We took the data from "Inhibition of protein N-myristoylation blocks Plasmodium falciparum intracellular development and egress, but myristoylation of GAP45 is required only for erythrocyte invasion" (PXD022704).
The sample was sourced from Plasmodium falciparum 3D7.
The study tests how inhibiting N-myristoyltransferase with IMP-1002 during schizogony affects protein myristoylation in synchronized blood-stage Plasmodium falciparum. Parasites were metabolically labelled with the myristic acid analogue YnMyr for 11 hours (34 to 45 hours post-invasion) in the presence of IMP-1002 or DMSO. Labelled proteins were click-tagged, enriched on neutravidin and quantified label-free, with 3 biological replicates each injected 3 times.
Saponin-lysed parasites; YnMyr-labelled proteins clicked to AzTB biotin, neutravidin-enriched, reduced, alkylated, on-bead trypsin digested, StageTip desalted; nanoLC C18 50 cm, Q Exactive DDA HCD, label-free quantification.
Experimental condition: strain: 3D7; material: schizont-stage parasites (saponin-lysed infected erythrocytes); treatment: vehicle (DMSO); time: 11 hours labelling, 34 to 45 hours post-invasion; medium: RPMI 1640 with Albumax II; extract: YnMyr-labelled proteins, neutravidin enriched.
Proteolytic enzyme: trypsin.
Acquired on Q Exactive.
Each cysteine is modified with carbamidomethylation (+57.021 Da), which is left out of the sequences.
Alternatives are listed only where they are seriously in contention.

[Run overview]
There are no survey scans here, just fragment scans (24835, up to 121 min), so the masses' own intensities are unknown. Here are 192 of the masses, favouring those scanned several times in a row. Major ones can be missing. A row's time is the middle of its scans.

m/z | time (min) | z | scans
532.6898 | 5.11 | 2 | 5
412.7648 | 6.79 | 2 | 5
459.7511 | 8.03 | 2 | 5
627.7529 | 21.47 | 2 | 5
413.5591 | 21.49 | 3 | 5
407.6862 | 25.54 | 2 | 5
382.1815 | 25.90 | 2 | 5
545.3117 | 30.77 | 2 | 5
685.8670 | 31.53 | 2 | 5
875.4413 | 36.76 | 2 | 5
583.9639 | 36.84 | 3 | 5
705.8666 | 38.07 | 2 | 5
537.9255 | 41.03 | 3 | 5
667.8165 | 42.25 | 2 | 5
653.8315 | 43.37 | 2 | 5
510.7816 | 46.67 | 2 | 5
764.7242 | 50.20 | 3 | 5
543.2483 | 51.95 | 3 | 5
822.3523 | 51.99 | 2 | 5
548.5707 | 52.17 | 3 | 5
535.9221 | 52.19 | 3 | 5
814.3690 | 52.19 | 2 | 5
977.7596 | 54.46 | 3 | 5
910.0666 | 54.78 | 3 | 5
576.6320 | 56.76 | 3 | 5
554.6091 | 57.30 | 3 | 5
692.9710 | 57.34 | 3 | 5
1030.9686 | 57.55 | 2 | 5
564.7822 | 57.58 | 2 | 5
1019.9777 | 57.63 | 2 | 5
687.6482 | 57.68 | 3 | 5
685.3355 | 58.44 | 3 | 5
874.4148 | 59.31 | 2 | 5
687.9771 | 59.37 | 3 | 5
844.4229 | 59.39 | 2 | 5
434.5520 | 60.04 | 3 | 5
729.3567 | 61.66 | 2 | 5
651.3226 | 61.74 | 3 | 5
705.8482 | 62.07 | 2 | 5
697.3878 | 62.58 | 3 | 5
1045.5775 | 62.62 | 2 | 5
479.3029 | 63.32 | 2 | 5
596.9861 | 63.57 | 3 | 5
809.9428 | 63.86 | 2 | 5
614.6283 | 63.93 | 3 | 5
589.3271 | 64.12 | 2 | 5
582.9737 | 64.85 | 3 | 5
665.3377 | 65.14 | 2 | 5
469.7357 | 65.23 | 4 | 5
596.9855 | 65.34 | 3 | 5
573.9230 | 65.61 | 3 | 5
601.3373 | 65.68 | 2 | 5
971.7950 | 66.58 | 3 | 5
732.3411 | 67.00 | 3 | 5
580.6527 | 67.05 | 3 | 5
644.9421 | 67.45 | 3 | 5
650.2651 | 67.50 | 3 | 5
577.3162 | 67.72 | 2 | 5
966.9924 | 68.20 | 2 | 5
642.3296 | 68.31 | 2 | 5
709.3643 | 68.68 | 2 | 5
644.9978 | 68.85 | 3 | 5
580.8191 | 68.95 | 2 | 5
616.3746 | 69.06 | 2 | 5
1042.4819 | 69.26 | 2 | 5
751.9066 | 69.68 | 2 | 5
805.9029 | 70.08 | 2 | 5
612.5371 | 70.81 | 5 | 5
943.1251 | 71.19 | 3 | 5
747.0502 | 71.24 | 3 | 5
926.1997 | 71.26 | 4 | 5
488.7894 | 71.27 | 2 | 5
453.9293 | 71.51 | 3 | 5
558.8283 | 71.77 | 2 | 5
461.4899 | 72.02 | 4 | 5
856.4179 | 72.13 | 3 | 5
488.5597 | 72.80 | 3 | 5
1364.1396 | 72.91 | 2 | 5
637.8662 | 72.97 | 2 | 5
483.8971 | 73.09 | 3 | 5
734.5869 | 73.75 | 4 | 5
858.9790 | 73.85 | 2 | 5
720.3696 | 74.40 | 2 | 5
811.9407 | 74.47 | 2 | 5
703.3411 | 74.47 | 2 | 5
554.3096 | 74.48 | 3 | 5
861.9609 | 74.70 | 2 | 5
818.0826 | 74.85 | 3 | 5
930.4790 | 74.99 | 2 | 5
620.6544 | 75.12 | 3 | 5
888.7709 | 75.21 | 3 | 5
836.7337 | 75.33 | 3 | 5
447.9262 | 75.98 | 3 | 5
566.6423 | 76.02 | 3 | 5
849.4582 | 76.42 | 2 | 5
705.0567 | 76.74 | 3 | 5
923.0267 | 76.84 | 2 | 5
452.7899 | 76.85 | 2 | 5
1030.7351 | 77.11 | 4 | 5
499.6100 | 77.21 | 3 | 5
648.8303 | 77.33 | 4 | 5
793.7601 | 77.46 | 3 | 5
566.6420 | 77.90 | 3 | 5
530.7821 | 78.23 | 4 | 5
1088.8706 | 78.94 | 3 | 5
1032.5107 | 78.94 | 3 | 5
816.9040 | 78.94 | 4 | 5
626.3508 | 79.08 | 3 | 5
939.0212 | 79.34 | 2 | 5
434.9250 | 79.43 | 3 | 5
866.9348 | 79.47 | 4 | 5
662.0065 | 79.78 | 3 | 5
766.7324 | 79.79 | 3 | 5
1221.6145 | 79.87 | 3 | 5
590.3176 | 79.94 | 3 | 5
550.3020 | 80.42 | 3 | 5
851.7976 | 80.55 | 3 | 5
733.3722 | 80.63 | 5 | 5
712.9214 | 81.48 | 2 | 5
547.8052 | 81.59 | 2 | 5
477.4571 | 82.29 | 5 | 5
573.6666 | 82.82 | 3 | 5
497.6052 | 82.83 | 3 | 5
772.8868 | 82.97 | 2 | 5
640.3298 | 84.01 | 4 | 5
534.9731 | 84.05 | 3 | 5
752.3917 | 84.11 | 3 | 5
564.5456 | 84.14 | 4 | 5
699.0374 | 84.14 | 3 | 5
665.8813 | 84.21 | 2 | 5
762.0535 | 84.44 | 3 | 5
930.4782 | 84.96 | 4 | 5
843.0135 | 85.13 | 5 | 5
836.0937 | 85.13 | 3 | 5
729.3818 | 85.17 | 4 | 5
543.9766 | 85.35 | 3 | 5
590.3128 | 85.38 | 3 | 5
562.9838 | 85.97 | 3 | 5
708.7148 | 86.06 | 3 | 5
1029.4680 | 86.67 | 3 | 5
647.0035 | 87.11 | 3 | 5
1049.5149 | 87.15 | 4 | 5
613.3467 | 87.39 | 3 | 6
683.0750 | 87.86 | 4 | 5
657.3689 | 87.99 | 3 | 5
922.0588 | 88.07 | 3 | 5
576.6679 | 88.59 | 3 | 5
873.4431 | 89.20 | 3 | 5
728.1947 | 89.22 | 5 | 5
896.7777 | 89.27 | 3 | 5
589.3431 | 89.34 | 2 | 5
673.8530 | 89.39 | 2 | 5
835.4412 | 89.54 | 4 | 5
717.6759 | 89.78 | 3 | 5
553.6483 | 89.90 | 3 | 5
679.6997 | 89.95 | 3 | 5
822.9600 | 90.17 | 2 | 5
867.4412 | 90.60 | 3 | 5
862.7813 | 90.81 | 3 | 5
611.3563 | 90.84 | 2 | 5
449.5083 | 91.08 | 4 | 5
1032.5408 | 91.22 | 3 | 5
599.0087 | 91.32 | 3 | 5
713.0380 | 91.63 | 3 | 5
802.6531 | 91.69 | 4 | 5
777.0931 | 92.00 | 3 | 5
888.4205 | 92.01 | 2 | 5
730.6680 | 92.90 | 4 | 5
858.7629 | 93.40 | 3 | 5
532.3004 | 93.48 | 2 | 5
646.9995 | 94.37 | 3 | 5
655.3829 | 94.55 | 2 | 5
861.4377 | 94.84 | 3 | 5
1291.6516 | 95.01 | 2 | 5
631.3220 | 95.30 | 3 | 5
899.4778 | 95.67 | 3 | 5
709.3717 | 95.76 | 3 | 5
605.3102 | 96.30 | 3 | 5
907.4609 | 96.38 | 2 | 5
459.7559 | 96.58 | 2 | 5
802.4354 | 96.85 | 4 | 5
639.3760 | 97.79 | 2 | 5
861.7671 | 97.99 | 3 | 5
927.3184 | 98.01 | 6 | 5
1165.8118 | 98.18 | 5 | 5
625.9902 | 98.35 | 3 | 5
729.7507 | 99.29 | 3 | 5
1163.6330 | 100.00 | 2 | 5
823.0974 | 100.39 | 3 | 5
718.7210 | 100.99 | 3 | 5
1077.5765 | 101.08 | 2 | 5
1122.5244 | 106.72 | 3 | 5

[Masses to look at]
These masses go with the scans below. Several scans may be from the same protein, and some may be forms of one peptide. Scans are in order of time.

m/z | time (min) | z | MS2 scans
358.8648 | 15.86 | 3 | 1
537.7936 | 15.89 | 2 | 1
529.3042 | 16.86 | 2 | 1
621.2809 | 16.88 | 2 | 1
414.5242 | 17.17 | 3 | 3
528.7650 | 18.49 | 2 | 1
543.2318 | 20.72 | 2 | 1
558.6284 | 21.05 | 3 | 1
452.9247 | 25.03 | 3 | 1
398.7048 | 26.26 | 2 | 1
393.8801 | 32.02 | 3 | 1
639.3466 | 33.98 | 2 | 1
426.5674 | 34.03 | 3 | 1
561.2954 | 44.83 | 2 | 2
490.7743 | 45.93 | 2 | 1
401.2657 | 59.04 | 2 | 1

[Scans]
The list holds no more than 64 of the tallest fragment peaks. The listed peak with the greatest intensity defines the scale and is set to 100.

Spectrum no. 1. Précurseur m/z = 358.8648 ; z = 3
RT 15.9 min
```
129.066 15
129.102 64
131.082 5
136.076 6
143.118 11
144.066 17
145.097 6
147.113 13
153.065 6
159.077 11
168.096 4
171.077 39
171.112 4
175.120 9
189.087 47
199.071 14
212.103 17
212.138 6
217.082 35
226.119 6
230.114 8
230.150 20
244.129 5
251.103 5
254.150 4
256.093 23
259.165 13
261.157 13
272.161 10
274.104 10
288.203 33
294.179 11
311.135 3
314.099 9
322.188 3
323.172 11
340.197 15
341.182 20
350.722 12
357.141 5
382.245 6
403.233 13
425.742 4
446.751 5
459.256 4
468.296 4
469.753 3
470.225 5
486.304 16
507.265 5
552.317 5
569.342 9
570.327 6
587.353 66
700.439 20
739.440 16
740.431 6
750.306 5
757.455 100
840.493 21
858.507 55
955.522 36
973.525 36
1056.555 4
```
Interpretation: TDTGLTKPNK
Certainty: near certain, 99%
Peak identities:
y(1)-H2O 129.102
y(2)^2+ 131.082
int. GL-CO 143.118
y(1) 147.113
int. TG 159.077
int. GL 171.112
a(2) 189.087
b(2)-H2O 199.071
int. PN 212.103
int. TK-H2O 212.138
b(2) 217.082
int. TK 230.150
y(2)-NH3 244.129
int. TGL-H2O 254.150
int. DTG-H2O 256.093
y(2) 261.157
int. TGL 272.161
int. DTG 274.104
y(5)^2+ 294.179
y(3)-H2O 340.197
y(3)-NH3 341.182
y(6)^2+ 350.722
b(4)-H2O 357.141
y(4)-H2O 468.296
b(5)-H2O 470.225
y(4) 486.304
y(5)-H2O 569.342
y(5)-NH3 570.327
y(5) 587.353
y(6) 700.439
y(7)-H2O 739.440
y(7)-NH3 740.431
y(7) 757.455
y(8)-H2O 840.493
y(8) 858.507
y(9)-H2O 955.522
y(9) 973.525

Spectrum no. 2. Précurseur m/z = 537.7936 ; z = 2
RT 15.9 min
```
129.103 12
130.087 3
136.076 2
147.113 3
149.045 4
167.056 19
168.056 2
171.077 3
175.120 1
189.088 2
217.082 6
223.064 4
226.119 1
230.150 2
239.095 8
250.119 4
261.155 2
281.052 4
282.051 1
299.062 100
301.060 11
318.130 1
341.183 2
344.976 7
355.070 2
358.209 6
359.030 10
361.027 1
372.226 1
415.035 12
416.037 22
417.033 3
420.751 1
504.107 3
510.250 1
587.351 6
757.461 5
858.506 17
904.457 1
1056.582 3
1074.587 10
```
The same neutral mass as scan 1, at another charge and at about the same time. Recurring here: that scan's b(2), y(1), y(2), y(5), y(7) and y(8).
Interpretation: TDTGLTKPNK
Certainty: near certain, 99%
Peak identities:
y(1)-H2O 129.103
y(1)-NH3 130.087
y(1) 147.113
a(2) 189.088
b(2) 217.082
y(2) 261.155
b(3) 318.130
y(3)-NH3 341.183
y(3) 358.209
y(8)-H2O^2+ 420.751
y(5) 587.351
y(7) 757.461
y(8) 858.506
p 1074.587

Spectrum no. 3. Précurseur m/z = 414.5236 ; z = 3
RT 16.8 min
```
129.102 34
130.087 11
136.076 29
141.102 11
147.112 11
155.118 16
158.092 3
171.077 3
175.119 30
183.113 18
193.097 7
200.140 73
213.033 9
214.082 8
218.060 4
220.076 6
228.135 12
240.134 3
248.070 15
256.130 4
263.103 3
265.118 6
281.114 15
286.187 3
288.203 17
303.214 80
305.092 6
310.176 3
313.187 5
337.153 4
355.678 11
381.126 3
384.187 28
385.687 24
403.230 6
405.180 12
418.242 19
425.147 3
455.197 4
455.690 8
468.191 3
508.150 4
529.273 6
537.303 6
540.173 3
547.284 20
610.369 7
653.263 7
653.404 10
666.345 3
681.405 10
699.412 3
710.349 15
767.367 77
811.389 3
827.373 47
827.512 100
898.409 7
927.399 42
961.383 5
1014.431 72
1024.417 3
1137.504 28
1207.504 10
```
Interpretation: NISCGYEDKR
Certainty: near certain, 99%
Peak identities:
immonium Y 136.076
y(1)-NH3 158.092
y(1) 175.119
a(2) 200.140
int. CG 218.060
int. SC-CO 220.076
b(2) 228.135
int. SC 248.070
y(2)-NH3 286.187
y(2) 303.214
int. SCG 305.092
y(5)^2+ 355.678
int. CGY 381.126
y(6)^2+ 384.187
y(3) 418.242
y(7)-H2O^2+ 455.197
y(7)-NH3^2+ 455.690
y(4)-H2O 529.273
y(4) 547.284
y(5) 710.349
y(6) 767.367
y(7) 927.399
y(8) 1014.431

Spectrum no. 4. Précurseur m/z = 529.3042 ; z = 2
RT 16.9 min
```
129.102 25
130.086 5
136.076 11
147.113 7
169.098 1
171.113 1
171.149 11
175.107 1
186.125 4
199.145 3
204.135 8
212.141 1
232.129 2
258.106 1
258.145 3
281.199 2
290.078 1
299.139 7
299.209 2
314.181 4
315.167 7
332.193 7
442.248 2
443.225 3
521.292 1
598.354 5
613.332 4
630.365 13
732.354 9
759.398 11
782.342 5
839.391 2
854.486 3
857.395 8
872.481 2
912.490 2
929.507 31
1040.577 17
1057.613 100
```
Interpretation: KGIEGIQQGK
Certainty: near certain, 99%
Peak identities:
y(1)-H2O 129.102
y(1)-NH3 130.086
y(1) 147.113
b(2)-NH3 169.098
b(2) 186.125
y(2) 204.135
b(3)-H2O 281.199
b(3) 299.209
y(3)-H2O 314.181
y(3)-NH3 315.167
y(3) 332.193
y(4)-NH3 443.225
b(6) 598.354
y(6)-NH3 613.332
y(6) 630.365
y(7) 759.398
b(8) 854.486
y(8) 872.481
y(9)-NH3 912.490
y(9) 929.507

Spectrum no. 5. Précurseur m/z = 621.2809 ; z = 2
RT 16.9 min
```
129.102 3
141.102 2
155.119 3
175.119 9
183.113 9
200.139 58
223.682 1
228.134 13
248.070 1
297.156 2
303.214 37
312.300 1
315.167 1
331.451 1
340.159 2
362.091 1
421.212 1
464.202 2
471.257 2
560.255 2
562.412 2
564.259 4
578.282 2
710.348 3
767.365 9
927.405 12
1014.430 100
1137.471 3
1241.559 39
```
Same neutral mass as scan 3, in a different charge state and at about the same time. Recurring here: that scan's b(2), y(1), y(2), y(5), y(6), y(7) and y(8).
Interpretation: NISCGYEDKR
Certainty: near certain, 99%
Peak identities:
y(1) 175.119
a(2) 200.139
b(2) 228.134
int. SC 248.070
b(3)-H2O 297.156
y(2) 303.214
b(3) 315.167
y(7)^2+ 464.202
y(9)^2+ 564.259
y(5) 710.348
y(6) 767.365
y(7) 927.405
y(8) 1014.430
p 1241.559

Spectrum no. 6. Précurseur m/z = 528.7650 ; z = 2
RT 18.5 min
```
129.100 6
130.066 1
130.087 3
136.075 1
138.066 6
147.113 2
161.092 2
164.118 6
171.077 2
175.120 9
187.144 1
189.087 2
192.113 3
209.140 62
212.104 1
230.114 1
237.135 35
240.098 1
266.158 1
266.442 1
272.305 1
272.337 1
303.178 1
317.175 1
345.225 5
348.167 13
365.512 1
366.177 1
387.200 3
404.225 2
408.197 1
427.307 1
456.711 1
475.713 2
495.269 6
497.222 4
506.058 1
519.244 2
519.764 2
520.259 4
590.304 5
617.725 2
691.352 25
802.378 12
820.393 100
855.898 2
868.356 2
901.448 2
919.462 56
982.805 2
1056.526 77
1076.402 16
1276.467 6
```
Interpretation: HVETWTQR
Certainty: near certain, 99%
Peak identities:
y(1) 175.120
a(2) 209.140
int. TQ-H2O 212.104
int. TQ 230.114
b(2) 237.135
y(2) 303.178
b(3)-H2O 348.167
b(3) 366.177
y(3)-NH3 387.200
y(3) 404.225
p-H2O^2+ 519.764
y(4) 590.304
y(5) 691.352
y(6)-H2O 802.378
y(6) 820.393
y(7)-H2O 901.448
y(7) 919.462
p 1056.526

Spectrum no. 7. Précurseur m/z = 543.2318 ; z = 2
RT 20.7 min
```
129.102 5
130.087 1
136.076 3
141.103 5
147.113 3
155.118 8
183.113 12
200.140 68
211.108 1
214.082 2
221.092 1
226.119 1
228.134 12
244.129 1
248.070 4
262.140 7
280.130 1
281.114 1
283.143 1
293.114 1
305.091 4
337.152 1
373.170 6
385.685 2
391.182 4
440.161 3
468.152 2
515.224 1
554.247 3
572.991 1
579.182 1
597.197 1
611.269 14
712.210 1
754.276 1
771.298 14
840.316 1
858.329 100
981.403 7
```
Against scan 5, the neutral mass is about 156.10 Da lighter. Shared peaks include scan 5's b(2). Moved by the same mass: that scan's y(2) to 147.113 (y(1) here), y(5) to 554.247 (y(4) here), y(6) to 611.269 (y(5) here), y(7) to 771.298 (y(6) here), y(8) to 858.329 (y(7) here).
Interpretation: NISCGYEDK
Certainty: near certain, 99%
Peak identities:
y(1)-H2O 129.102
y(1)-NH3 130.087
immonium Y 136.076
y(1) 147.113
a(2) 200.140
b(2)-NH3 211.108
int. GY 221.092
b(2) 228.134
y(2)-H2O 244.129
int. SC 248.070
y(2) 262.140
int. YE 293.114
int. SCG 305.091
y(3)-H2O 373.170
y(3) 391.182
int. SCGY 468.152
y(4) 554.247
y(5) 611.269
y(6)-NH3 754.276
y(6) 771.298
y(7)-H2O 840.316
y(7) 858.329

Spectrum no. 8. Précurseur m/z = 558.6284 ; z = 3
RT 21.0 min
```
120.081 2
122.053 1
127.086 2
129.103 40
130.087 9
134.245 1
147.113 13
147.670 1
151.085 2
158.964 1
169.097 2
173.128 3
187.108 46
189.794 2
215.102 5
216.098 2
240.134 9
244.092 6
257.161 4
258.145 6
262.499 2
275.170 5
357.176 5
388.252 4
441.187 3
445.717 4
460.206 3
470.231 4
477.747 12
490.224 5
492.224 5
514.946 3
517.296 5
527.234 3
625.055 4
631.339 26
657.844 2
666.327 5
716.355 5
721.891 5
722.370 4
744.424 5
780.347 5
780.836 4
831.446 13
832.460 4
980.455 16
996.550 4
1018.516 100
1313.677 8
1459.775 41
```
Interpretation: DVKEKNESINELQK
Certainty: near certain, 99%
Peak identities:
y(1)-H2O 129.103
y(1)-NH3 130.087
y(1) 147.113
a(2) 187.108
b(2) 215.102
int. NE-CO 216.098
int. NE 244.092
y(2)-H2O 257.161
y(2)-NH3 258.145
y(2) 275.170
int. INE 357.176
y(3) 388.252
y(4) 517.296
y(5) 631.339
y(6) 744.424
y(7) 831.446
y(11)-H2O 1313.677
y(12) 1459.775

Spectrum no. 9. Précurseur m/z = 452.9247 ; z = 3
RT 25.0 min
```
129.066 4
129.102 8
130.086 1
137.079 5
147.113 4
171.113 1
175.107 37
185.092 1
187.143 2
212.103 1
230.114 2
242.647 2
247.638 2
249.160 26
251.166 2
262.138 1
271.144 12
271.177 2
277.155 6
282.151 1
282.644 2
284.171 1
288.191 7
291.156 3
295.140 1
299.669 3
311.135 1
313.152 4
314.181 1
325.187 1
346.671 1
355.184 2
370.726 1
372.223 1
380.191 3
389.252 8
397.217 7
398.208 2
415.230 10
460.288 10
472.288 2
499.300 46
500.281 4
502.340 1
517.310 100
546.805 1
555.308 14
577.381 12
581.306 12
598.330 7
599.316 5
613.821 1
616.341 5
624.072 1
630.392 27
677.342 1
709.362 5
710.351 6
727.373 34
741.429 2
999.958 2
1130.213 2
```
Interpretation: KGQTPSQIGATLR
Certainty: near certain, 99%
Peak identities:
int. GA 129.066
int. IG 171.113
int. PS 185.092
int. QT-H2O 212.103
int. QT 230.114
b(5)-H2O^2+ 247.638
y(2)-NH3 271.177
b(6)-H2O^2+ 291.156
int. PSQ-H2O 295.140
int. PSQ 313.152
b(3) 314.181
b(7)-H2O^2+ 355.184
y(7)-H2O^2+ 370.726
y(3)-NH3 372.223
y(3) 389.252
b(4)-H2O 397.217
b(4)-NH3 398.208
b(4) 415.230
y(4) 460.288
y(5)-H2O 499.300
y(5)-NH3 500.281
y(5) 517.310
b(6)-H2O 581.306
b(6) 599.316
y(6) 630.392
b(7)-H2O 709.362
b(7)-NH3 710.351
b(7) 727.373
y(7)-NH3 741.429

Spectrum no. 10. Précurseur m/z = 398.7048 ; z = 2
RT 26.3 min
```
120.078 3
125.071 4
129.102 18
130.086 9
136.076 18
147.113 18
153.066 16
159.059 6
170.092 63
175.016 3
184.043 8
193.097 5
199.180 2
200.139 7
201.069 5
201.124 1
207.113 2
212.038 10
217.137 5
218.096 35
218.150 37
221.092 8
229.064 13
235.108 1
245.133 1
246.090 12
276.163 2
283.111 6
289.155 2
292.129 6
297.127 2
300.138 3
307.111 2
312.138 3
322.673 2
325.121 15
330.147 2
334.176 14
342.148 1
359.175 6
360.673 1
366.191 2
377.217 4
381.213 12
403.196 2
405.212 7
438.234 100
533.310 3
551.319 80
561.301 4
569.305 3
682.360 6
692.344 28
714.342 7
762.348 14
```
Interpretation: NMIGYAK
Certainty: near certain, 99%
Peak identities:
y(1)-H2O 129.102
y(1)-NH3 130.086
immonium Y 136.076
y(1) 147.113
int. GY-CO 193.097
y(2)-H2O 200.139
y(2)-NH3 201.124
int. YA-CO 207.113
int. MI-CO 217.137
a(2) 218.096
y(2) 218.150
int. GY 221.092
b(2)-NH3 229.064
int. YA 235.108
int. MI 245.133
b(2) 246.090
y(5)^2+ 276.163
int. GYA 292.129
int. IGY 334.176
b(3)-NH3 342.148
b(3) 359.175
y(3) 381.213
int. IGYA 405.212
y(4) 438.234
y(5) 551.319
y(6) 682.360

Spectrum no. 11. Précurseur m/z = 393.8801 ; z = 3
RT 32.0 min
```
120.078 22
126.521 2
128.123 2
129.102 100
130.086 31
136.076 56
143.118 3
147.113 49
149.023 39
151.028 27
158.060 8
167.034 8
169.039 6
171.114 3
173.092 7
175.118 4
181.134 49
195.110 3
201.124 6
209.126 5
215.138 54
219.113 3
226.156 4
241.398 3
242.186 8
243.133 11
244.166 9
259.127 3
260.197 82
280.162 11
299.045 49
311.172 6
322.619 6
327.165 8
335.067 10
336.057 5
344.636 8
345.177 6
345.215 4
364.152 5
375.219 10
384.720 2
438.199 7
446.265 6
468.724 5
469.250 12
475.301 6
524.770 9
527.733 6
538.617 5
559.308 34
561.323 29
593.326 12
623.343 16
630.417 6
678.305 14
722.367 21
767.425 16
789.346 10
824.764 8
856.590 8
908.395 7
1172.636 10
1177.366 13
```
Interpretation: LESKEFADLK
Certainty: near certain, 99%
Peak identities:
immonium F 120.078
y(1)-H2O 129.102
y(1)-NH3 130.086
y(1) 147.113
a(2) 215.138
y(2)-H2O 242.186
b(2) 243.133
y(2) 260.197
int. ESK-H2O 327.165
int. ESK 345.177
y(3) 375.219
y(4) 446.265
y(8)^2+ 469.250
y(9)-H2O^2+ 524.770
y(5) 593.326
y(6) 722.367

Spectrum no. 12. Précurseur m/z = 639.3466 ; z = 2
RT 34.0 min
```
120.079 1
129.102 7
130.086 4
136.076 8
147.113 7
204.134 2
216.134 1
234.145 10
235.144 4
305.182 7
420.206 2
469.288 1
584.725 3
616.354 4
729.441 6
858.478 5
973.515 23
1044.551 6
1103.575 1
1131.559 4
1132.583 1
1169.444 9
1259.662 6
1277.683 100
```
Interpretation: RVNVFIEDASK
Certainty: near certain, 99%
Peak identities:
immonium F 120.079
y(1)-H2O 129.102
y(1)-NH3 130.086
y(1) 147.113
y(2)-H2O 216.134
y(2) 234.145
y(3) 305.182
y(4) 420.206
b(4) 469.288
b(5) 616.354
b(6) 729.441
b(7) 858.478
b(8) 973.515
b(9) 1044.551
y(10)-H2O 1103.575
b(10) 1131.559
p 1277.683

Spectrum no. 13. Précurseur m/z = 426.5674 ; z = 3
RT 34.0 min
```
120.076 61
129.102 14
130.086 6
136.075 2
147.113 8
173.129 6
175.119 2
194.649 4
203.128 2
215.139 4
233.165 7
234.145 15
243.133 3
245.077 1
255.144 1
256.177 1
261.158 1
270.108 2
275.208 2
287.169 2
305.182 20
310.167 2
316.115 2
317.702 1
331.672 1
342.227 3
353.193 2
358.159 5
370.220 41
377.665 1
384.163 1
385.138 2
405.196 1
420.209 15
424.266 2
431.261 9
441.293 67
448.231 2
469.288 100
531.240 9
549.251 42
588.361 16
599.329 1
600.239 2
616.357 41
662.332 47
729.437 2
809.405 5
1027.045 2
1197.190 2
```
The same neutral mass as scan 12, in a different charge state and at about the same time. The peaks in common include that scan's b(4), b(5), b(6), y(1), y(2), y(3) and y(4).
Interpretation: RVNVFIEDASK
Certainty: near certain, 99%
Peak identities:
y(1)-H2O 129.102
y(1)-NH3 130.086
y(1) 147.113
int. IE-CO 215.139
int. FI-CO 233.165
y(2) 234.145
int. IE 243.133
int. ED 245.077
b(2) 256.177
int. FI 261.158
y(3)-H2O 287.169
y(3) 305.182
int. EDA 316.115
y(6)^2+ 331.672
a(3) 342.227
b(3)-NH3 353.193
int. IED 358.159
b(3) 370.220
y(4) 420.209
a(4) 441.293
b(4) 469.288
y(5)-H2O 531.240
y(5) 549.251
a(5) 588.361
b(5)-NH3 599.329
b(5) 616.357
y(6) 662.332
b(6) 729.437
y(7) 809.405

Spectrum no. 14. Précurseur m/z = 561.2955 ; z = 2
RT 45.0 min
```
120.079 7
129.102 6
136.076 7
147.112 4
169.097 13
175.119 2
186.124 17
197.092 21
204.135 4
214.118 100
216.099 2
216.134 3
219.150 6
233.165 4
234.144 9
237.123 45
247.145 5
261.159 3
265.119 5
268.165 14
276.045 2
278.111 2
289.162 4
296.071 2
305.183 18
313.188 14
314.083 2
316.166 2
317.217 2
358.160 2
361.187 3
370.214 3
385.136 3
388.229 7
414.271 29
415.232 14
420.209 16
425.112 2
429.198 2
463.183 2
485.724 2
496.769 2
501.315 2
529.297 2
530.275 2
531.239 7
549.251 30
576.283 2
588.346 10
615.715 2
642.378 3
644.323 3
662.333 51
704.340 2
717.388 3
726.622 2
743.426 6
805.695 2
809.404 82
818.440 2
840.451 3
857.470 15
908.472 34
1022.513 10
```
Compared with scan 12, this peptide measures about 156.10 Da lighter. Recurring here: that scan's y(1), y(2), y(3) and y(4). Moved by the same mass: scan 12's b(4) to 313.188 (b(3) here).
Interpretation: VNVFIEDASK
Certainty: near certain, 99%
Peak identities:
immonium F 120.079
y(1)-H2O 129.102
y(1) 147.112
a(2) 186.124
b(2)-NH3 197.092
b(2) 214.118
y(2)-H2O 216.134
int. VF-CO 219.150
int. FI-CO 233.165
y(2) 234.144
int. VF 247.145
int. FI 261.159
y(3) 305.183
b(3) 313.188
int. IED 358.160
int. NVF 361.187
y(4) 420.209
int. IEDA 429.198
y(5)-H2O 531.239
y(5) 549.251
y(6)-H2O 644.323
y(6) 662.333
y(7) 809.404
y(8) 908.472
y(9) 1022.513
Looks chimeric with: TYNTIDPLGK (2+, m/z 561.30): y(2) 204.135, b(2) 265.119, y(3) 317.217, y(4) 414.271, y(5) 529.297, y(6) 642.378, y(7) 743.426, y(8) 857.470

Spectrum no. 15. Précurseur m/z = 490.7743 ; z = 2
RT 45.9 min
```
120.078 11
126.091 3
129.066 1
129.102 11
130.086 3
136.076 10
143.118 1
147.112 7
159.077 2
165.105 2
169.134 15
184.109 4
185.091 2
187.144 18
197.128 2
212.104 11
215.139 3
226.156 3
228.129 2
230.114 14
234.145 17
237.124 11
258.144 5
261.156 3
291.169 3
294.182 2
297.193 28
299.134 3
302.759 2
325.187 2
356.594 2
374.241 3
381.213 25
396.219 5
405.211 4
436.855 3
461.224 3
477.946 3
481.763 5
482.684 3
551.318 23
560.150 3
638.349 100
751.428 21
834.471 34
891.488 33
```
Interpretation: AGTISGIFSK
Certainty: near certain, 99%
Peak identities:
b(2) 129.066
y(1)-H2O 129.102
y(1)-NH3 130.086
y(1) 147.112
int. GT 159.077
int. TI-CO 187.144
int. TI-H2O 197.128
b(3)-H2O 212.104
int. TI 215.139
b(3) 230.114
y(2) 234.145
int. ISG 258.144
b(4)-H2O 325.187
y(3) 381.213
int. SGIF 405.211
p-H2O^2+ 481.763
y(5) 551.318
y(6) 638.349
y(7) 751.428
y(8)-H2O 834.471
y(9)-H2O 891.488

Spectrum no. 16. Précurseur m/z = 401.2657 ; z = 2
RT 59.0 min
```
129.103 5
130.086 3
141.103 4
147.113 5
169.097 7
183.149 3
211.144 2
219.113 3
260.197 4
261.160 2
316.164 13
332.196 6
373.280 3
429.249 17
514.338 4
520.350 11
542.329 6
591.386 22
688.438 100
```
Interpretation: LPAFLLK
Certainty: near certain, 99%
Peak identities:
y(1)-H2O 129.103
y(1)-NH3 130.086
int. PA-CO 141.103
y(1) 147.113
int. PA 169.097
a(2) 183.149
b(2) 211.144
int. AF 219.113
y(2) 260.197
int. FL 261.160
int. PAF 316.164
int. AFL 332.196
y(3) 373.280
b(4) 429.249
a(5) 514.338
y(4) 520.350
b(5) 542.329
y(5) 591.386
y(6) 688.438

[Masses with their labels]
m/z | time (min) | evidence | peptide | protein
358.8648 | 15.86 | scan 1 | TDTGLTKPNK | Spermidine synthase (Q8II73)
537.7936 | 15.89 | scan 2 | TDTGLTKPNK | Spermidine synthase (Q8II73)
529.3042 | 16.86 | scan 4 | KGIEGIQQGK | Claudin-like apicomplexan microneme protein, putative (Q8IJA3)
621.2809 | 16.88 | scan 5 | NISCGYEDKR | Spermidine synthase (Q8II73)
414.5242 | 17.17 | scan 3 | NISCGYEDKR | Spermidine synthase (Q8II73)
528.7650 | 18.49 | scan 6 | HVETWTQR | Claudin-like apicomplexan microneme protein, putative (Q8IJA3)
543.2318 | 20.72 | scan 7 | NISCGYEDK | Spermidine synthase (Q8II73)
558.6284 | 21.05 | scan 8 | DVKEKNESINELQK | Pfmc-2TM Maurer's cleft two transmembrane protein (B9ZSH7)
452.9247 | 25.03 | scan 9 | KGQTPSQIGATLR | 40S ribosomal protein S15 (Q8IDB0)
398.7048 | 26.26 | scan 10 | NMIGYAK | Spermidine synthase (Q8II73)
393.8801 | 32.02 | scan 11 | LESKEFADLK | Spermidine synthase (Q8II73)
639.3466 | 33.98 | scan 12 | RVNVFIEDASK | Spermidine synthase (Q8II73)
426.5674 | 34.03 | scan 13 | RVNVFIEDASK | Spermidine synthase (Q8II73)
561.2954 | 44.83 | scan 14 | VNVFIEDASK | Spermidine synthase (Q8II73)
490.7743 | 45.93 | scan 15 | AGTISGIFSK | PMIII
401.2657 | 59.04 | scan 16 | LPAFLLK | Spermidine synthase (Q8II73)

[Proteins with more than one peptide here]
- Scans 1, 2, 3, 5, 7, 10, 11, 12, 13, 14 and 16: 8 peptides of Spermidine synthase (PF3D7_1129000, Q8II73). These scans cover residues 162-181, 242-248, 277-286, 288-297 and 310-316 of its 321 residues.
- Scans 4 and 6: 2 peptides of Claudin-like apicomplexan microneme protein, putative (PF3D7_1030200, Q8IJA3). These scans cover residues 81-88 and 95-104 of its 450 residues.